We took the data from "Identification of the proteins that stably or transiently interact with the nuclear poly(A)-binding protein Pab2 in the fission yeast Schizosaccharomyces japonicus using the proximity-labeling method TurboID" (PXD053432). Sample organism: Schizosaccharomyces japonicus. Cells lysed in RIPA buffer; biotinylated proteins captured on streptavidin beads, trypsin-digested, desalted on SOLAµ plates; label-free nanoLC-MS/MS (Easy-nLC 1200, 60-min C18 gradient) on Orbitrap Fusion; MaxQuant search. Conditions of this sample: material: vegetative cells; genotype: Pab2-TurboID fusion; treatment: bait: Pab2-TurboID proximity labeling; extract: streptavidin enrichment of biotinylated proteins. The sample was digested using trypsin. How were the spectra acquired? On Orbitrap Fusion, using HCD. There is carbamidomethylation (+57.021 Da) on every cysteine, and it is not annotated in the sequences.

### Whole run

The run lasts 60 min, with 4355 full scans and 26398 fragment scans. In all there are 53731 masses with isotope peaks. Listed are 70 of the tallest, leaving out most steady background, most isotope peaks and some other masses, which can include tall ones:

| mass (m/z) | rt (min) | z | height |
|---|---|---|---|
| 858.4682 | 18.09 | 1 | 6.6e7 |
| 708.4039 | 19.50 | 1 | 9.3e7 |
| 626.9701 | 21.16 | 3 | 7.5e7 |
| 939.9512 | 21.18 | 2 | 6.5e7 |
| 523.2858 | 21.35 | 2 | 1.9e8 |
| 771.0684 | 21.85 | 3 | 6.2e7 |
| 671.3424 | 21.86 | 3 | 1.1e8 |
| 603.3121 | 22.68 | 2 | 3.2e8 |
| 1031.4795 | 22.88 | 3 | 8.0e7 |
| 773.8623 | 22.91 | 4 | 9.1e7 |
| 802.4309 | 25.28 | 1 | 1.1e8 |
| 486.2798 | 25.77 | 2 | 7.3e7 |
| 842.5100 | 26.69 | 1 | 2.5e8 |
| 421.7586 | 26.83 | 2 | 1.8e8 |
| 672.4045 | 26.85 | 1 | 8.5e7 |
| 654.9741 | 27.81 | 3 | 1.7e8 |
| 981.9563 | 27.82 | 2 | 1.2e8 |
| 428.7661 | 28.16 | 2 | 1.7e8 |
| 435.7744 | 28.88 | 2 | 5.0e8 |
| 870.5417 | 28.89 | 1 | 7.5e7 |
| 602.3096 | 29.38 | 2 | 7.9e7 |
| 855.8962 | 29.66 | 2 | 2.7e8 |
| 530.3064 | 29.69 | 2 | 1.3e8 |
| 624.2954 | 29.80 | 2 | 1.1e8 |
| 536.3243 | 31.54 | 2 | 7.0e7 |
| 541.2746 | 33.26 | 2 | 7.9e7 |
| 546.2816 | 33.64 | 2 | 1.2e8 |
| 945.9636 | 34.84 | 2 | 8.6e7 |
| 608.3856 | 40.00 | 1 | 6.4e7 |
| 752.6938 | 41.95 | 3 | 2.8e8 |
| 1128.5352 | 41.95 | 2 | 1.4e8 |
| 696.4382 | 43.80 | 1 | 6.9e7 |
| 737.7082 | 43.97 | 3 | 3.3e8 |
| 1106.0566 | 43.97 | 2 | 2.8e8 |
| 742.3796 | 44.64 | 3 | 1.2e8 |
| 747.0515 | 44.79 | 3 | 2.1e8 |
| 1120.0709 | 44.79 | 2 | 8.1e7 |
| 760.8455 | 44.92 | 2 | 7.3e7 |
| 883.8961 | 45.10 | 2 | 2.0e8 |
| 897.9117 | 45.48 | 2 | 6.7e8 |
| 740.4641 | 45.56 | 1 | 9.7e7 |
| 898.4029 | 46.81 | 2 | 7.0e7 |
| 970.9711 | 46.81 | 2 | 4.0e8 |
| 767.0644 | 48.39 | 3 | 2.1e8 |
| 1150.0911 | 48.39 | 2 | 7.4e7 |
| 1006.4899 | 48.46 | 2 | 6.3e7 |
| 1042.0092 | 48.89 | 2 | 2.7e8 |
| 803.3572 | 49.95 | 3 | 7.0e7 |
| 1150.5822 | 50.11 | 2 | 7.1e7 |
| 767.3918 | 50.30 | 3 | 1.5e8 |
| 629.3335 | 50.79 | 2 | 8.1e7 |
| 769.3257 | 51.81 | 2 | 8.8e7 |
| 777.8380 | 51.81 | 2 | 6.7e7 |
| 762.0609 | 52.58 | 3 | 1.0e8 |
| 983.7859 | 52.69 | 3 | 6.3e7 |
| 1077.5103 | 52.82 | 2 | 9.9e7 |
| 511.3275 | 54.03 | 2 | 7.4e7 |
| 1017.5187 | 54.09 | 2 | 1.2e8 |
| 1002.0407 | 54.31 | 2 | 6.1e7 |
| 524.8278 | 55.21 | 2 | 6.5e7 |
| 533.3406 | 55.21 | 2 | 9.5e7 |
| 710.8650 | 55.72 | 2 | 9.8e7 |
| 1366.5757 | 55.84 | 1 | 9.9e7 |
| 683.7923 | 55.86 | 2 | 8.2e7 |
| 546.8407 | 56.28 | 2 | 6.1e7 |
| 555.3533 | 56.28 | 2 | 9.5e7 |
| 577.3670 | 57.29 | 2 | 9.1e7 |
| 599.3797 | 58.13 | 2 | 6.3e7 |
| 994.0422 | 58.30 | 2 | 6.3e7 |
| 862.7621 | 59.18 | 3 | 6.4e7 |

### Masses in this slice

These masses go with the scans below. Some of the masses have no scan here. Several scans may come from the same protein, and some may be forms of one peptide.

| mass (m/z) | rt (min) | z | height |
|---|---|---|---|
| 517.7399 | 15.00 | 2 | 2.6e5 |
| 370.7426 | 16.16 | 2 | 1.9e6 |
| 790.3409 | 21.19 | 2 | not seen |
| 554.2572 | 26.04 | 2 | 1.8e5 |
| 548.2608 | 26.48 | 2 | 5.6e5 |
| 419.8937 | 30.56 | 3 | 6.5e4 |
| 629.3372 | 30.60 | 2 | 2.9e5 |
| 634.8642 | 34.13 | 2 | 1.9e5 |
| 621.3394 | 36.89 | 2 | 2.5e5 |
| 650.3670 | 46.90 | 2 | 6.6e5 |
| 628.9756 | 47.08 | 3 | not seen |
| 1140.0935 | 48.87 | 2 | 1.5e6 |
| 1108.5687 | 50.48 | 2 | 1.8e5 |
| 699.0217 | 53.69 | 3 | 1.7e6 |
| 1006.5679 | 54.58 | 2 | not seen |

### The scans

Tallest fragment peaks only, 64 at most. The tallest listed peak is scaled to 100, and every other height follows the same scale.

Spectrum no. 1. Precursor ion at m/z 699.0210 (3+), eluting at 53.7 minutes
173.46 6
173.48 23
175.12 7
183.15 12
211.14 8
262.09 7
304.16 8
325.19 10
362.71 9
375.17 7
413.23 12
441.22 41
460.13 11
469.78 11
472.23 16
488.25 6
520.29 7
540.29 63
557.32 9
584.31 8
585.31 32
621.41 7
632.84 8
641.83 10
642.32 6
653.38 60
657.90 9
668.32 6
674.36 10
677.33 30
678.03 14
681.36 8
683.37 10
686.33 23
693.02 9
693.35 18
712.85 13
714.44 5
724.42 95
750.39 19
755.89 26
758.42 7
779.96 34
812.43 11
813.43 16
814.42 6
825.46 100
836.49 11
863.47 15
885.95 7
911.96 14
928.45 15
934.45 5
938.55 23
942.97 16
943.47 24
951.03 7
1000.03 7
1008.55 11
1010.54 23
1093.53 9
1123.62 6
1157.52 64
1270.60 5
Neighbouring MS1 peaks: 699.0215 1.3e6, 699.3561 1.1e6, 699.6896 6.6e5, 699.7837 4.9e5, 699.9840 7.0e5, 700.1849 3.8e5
Peak labels: [(175.12, "y1 +R"), (304.16, "y2 +E"), (441.22, "y3 +H"), (540.29, "y4 +V"), (653.38, "y5 +L"), (724.42, "y6 +A"), (362.71, "y6++"), (825.46, "y7 +T"), (413.23, "y7++"), (938.55, "y8 +L"), (469.78, "y8++"), (584.31, "y11++ +GGD"), (641.83, "y12++ +D"), (755.89, "y14++ +LD"), (812.43, "y15++ +I"), (885.95, "y16++ +M[Oxidation]"), (942.97, "y17++ +N"), (211.14, "b2 +PL"), (325.19, "b3 +N"), (472.23, "b4 +M[Oxidation]"), (585.31, "b5 +I"), (813.43, "b7 +LD"), (928.45, "b8 +D"), (1157.52, "b11 +GGD"), (1270.60, "b12 +L"), (934.45, "y17-NH3++"), (183.15, "a2"), (557.32, "a5"), (693.02, "prec-H2O+++"), (693.35, "prec-NH3+++"), (262.09, "int NM[Oxidation]"), (375.17, "int LNM[Oxidation]"), (943.47, "y17++ M+1")]
Rank 1: PLNM[Oxidation]ILDDGGDLTALVHER
How sure: very strong, 99%
Not ruled out: none found

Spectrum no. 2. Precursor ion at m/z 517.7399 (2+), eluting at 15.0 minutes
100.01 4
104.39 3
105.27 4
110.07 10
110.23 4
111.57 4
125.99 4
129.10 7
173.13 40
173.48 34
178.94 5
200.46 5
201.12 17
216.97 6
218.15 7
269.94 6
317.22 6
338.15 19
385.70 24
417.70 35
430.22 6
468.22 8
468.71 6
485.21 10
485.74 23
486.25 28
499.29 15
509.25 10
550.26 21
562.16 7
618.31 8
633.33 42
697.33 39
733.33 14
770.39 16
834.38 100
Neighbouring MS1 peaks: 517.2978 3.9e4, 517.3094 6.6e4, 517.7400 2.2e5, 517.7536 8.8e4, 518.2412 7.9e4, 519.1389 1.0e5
Peak labels: [(550.26, "y4"), (697.33, "y5 +F"), (834.38, "y6 +H"), (417.70, "y6++"), (338.15, "b3 +AEH"), (485.21, "b4 +F"), (633.33, "y5-CH4SO"), (770.39, "y6-CH4SO"), (385.70, "y6-CH4SO++"), (485.74, "prec-CH4SO++"), (110.07, "imm(H)")]
Rank 1: AEHFVEM[Oxidation]R
How sure: strong, 90%
Not ruled out: none found

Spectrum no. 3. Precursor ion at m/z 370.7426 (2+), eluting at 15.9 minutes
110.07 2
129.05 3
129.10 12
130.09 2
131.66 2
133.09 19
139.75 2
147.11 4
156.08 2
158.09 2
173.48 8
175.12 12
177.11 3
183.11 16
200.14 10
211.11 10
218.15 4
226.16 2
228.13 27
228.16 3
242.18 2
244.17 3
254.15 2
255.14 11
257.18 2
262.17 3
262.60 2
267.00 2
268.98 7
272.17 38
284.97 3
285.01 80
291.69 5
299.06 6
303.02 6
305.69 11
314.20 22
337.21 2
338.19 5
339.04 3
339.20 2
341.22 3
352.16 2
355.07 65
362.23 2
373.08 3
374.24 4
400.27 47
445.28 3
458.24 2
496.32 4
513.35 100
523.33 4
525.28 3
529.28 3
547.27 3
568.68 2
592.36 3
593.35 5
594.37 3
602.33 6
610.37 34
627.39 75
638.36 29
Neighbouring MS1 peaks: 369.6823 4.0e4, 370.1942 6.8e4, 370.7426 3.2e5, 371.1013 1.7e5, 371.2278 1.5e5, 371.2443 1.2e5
Peak labels: [(175.12, "y1 +R"), (272.17, "y2 +P"), (513.35, "y4 +KL"), (257.18, "y4++"), (627.39, "y6 +GG"), (314.20, "y6++"), (228.13, "b3 +LGG"), (158.09, "y1-NH3"), (255.14, "y2-NH3"), (496.32, "y4-NH3"), (610.37, "y6-NH3"), (305.69, "y6-NH3++"), (339.20, "b4-NH3"), (226.16, "b5-H2O++"), (200.14, "a3"), (362.23, "prec-NH3++"), (242.18, "int KL")]
Rank 1: LGGKLPR
How sure: weak, 40%
Not ruled out: LGGLKPR [very weak, 15%]
The peaks leave doubt about the order of one residue pair.

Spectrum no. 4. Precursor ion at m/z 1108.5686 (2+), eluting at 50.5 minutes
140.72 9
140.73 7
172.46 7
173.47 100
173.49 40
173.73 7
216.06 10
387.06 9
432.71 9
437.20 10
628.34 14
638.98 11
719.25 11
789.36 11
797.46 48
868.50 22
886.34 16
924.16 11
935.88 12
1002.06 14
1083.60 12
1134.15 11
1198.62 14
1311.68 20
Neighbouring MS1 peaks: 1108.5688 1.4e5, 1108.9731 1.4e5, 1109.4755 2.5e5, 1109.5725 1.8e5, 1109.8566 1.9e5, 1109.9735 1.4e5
Peak labels: [(797.46, "y8"), (868.50, "y9 +A"), (1083.60, "y11 +NT"), (1198.62, "y12 +D"), (1311.68, "y13 +I")]
Rank 1: VSDYVQNVIDNTAPANVAIGR
How sure: strong, 90%
Not ruled out: none found

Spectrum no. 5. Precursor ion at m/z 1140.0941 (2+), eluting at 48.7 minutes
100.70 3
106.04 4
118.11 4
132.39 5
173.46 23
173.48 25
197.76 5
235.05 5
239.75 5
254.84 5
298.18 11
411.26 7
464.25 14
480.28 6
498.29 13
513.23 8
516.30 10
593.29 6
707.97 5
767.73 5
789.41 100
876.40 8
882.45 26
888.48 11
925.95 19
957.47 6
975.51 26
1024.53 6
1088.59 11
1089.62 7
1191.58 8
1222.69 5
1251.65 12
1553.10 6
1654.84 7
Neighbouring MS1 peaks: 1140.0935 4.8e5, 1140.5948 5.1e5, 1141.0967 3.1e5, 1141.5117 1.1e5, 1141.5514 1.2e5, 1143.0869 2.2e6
Peak labels: [(464.25, "y4"), (593.29, "y5 +E"), (789.41, "y7 +PV"), (888.48, "y8 +V"), (975.51, "y9 +S"), (1088.59, "y10 +L"), (1251.65, "y11 +Y"), (882.45, "y16++"), (925.95, "y17++ +S"), (516.30, "b5"), (1191.58, "b11"), (1024.53, "y19-NH3++"), (298.18, "b3-H2O"), (411.26, "b4-H2O"), (498.29, "b5-H2O")]
Rank 1: LTTLSPAQSEYLSVPVEGPYK
How sure: strong, 90%
Not ruled out: none found

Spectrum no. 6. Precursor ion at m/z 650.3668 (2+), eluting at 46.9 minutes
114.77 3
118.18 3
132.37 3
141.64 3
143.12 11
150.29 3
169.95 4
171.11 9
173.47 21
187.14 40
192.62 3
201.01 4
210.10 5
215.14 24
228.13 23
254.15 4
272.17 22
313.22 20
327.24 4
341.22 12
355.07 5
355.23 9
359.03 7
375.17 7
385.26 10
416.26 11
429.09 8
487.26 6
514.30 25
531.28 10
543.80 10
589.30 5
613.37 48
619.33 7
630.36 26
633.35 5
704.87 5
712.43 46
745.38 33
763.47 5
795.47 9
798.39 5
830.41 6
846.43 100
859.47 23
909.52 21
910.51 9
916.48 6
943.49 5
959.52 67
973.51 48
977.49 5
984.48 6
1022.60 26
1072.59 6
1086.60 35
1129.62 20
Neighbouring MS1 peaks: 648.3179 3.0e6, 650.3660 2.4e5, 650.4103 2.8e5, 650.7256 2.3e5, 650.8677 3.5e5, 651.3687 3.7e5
Peak labels: [(416.26, "y3 +QLR"), (531.28, "y4 +D"), (630.36, "y5 +V"), (745.38, "y6 +D"), (846.43, "y7 +T"), (959.52, "y8 +L"), (1072.59, "y9 +L"), (1129.62, "y10 +G"), (171.11, "b2 +VA"), (228.13, "b3 +G"), (341.22, "b4 +L"), (143.12, "a2"), (313.22, "a4"), (355.23, "int AGLL")]
Rank 1: VAGLLTDVDQLR
How sure: very strong, 99%
Not ruled out: none found

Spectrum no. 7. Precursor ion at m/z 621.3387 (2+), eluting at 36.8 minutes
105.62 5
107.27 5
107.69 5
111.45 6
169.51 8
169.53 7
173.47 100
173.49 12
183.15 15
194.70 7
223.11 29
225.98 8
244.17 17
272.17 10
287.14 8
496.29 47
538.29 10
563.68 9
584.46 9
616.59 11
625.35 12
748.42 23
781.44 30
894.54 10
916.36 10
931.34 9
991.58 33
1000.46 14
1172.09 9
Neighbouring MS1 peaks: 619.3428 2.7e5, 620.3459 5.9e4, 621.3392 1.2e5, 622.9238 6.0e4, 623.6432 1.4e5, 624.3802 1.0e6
Peak labels: [(244.17, "y2 +PK"), (625.35, "y5 +HML"), (781.44, "y7 +GV"), (894.54, "y8 +L"), (991.58, "y9 +P"), (496.29, "y9++"), (223.11, "a2")]
Rank 1: SYPLGVHMLPK
How sure: very strong, 99%
Not ruled out: none found

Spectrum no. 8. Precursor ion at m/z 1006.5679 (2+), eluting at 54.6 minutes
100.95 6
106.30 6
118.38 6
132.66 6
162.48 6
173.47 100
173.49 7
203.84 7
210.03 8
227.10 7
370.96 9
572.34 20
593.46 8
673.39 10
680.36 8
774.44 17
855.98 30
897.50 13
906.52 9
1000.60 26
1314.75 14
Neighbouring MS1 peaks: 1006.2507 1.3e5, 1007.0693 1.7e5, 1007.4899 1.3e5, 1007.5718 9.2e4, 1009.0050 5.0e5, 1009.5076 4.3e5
Peak labels: [(572.34, "y5"), (673.39, "y6 +T"), (774.44, "y7 +T"), (1000.60, "y9 +IL"), (1314.75, "y12 +SNI"), (855.98, "y16++"), (906.52, "y17++ +T"), (897.50, "y17-H2O++"), (680.36, "b7-H2O")]
Rank 1: LSTPEAVSNIILTTPTNLK
How sure: strong, 90%
Not ruled out: none found

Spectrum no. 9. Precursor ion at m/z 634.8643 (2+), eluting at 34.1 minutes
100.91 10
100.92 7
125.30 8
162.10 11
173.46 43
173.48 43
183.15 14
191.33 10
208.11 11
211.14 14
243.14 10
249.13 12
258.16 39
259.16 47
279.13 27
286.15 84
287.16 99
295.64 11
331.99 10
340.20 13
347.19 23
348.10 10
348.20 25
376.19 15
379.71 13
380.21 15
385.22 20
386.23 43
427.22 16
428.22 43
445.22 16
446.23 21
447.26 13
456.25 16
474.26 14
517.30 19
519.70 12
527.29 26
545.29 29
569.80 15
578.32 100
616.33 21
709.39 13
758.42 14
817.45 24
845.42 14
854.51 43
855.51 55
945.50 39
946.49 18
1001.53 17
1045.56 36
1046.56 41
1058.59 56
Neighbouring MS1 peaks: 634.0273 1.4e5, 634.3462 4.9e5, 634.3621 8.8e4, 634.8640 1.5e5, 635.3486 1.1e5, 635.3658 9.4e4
Peak labels: [(447.26, "y4"), (817.45, "y7 +EQL"), (945.50, "y8 +Q"), (1058.59, "y9 +L"), (578.32, "y10++ +P"), (211.14, "b2 +LP"), (709.39, "b6"), (569.80, "y10-NH3++"), (183.15, "a2")]
Rank 1: LPLQEQLTQAK
How sure: very strong, 99%
Not ruled out: none found

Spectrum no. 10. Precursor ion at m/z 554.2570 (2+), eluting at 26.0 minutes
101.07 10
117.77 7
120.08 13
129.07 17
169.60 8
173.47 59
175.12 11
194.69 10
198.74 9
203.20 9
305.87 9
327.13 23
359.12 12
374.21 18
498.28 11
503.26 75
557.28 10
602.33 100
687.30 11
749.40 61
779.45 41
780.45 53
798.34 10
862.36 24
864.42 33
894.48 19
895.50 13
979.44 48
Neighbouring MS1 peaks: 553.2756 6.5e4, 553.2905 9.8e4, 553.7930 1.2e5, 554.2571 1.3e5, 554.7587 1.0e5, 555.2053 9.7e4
Peak labels: [(175.12, "y1 +R"), (374.21, "y3 +QA"), (503.26, "y4 +E"), (602.33, "y5 +V"), (749.40, "y6 +F"), (864.42, "y7 +D"), (979.44, "y8 +D"), (129.07, "b2 +GA"), (359.12, "b4 +DD"), (862.36, "b8"), (101.07, "a2"), (120.08, "imm(F)")]
Rank 1: GADDFVEQAR
How sure: very strong, 99%
Not ruled out: none found

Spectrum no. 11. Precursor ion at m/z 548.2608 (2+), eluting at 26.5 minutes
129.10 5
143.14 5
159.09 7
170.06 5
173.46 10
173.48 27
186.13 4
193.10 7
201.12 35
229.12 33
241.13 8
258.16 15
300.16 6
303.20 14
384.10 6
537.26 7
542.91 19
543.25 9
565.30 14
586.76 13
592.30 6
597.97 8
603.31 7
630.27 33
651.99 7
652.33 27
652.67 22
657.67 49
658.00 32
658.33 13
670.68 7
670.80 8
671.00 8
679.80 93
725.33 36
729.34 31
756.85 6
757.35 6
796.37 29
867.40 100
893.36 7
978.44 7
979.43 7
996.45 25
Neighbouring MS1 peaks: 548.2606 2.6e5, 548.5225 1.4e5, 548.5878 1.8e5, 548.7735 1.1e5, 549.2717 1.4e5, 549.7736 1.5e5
Peak labels: [(303.20, "y3 +GVK"), (565.30, "y5 +FD"), (725.33, "y6 +C"), (796.37, "y7 +A"), (867.40, "y8 +A"), (996.45, "y9 +E"), (229.12, "b2 +VE"), (300.16, "b3 +A"), (129.10, "y1-H2O"), (978.44, "y9-H2O"), (201.12, "a2")]
Rank 1: VEAACFDGVK
How sure: very strong, 99%
Not ruled out: none found

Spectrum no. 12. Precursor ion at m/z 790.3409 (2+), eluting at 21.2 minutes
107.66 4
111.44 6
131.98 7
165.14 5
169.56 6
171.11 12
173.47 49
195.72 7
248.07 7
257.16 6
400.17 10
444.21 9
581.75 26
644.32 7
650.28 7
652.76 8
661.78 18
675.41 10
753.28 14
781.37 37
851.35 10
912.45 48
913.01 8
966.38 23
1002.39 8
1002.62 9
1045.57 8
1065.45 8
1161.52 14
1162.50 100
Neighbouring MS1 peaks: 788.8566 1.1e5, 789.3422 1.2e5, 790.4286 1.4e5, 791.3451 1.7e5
Peak labels: none
Rank 1: unknown

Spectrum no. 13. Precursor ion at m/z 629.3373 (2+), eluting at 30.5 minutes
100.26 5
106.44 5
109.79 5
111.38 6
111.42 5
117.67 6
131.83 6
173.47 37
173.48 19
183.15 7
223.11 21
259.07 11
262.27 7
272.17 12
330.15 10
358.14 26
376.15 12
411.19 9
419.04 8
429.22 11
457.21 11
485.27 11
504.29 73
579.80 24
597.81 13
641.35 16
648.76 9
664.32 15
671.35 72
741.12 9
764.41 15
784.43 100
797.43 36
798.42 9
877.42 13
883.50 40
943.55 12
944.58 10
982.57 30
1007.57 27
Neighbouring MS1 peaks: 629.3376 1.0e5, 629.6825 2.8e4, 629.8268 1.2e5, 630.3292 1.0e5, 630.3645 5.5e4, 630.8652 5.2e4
Compared with scan 7, the neutral mass is about 16.00 Da heavier. Moved by the same mass: that scan's y5 to 641.35, y7 to 797.43, y9 to 1007.57.
Peak labels: [(504.29, "y4"), (641.35, "y5 +H"), (797.43, "y7 +GV"), (1007.57, "y9 +PL"), (330.15, "b3-H2O"), (223.11, "a2")]
Rank 1: SYPLGVHM[Oxidation]LPK
How sure: strong, 85%
Not ruled out: none found

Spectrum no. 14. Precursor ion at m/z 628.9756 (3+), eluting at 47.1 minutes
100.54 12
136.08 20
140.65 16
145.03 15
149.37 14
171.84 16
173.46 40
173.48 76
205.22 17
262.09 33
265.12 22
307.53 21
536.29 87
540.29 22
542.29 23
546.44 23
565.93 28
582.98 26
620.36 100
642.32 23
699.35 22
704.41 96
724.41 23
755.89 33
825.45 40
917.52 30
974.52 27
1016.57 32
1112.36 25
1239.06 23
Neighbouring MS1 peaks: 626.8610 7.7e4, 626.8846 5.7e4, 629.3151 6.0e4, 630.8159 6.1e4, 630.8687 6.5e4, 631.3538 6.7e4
Compared with scan 1, the neutral mass is about 210.14 Da lighter. The peaks in common include that scan's y4, y6, y7 and y14++. Moved by the same mass: that scan's b4 to 262.09 (b2 here).
Peak labels: [(540.29, "y4"), (724.41, "y6 +AL"), (825.45, "y7 +T"), (699.35, "y13++"), (755.89, "y14++ +L"), (262.09, "b2 +NM[Oxidation]")]
Rank 1: NM[Oxidation]ILDDGGDLTALVHER
How sure: strong, 90%
Not ruled out: none found

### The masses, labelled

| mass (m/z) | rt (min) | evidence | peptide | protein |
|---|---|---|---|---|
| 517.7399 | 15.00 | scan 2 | AEHFVEM[Oxidation]R | sah1 |
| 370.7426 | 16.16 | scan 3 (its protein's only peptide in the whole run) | LGGKLPR (only a guess) | yme1, if the peptide is right (rests on one peptide) |
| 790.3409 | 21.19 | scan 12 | no label | - |
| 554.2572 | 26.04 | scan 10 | GADDFVEQAR | ilv6 |
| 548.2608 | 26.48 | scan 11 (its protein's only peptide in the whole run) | VEAACFDGVK | tif11 (rests on one peptide) |
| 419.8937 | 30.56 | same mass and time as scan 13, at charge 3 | SYPLGVHM[Oxidation]LPK | sah1 |
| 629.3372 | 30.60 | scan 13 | SYPLGVHM[Oxidation]LPK | sah1 |
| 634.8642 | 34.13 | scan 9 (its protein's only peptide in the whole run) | LPLQEQLTQAK | ypt5 (rests on one peptide) |
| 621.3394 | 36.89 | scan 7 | SYPLGVHMLPK | sah1 |
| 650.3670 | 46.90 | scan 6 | VAGLLTDVDQLR | tif306 |
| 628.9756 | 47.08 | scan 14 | NM[Oxidation]ILDDGGDLTALVHER | sah1 |
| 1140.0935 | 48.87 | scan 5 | LTTLSPAQSEYLSVPVEGPYK | sah1 |
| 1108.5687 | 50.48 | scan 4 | VSDYVQNVIDNTAPANVAIGR | tif306 |
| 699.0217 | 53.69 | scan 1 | PLNM[Oxidation]ILDDGGDLTALVHER | sah1 |
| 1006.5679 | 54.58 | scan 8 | LSTPEAVSNIILTTPTNLK | ilv6 |

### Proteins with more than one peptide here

- Scans 1, 2, 5, 7, 13 and 14: 5 peptides of Adenosylhomocysteinase (sah1, B6K4J5). These scans cover residues 125-143, 285-292, 379-389 and 407-427 of its 433 residues.
- Scans 4 and 6: 2 peptides of Eukaryotic translation initiation factor 3 subunit F (tif306, B6K3G3). These scans cover residues 206-217 and 230-250 of its 302 residues.
- Scans 8 and 10: 2 peptides of Acetolactate synthase regulatory unit (ilv6, T0S103). These scans cover residues 47-65 and 120-129 of its 290 residues.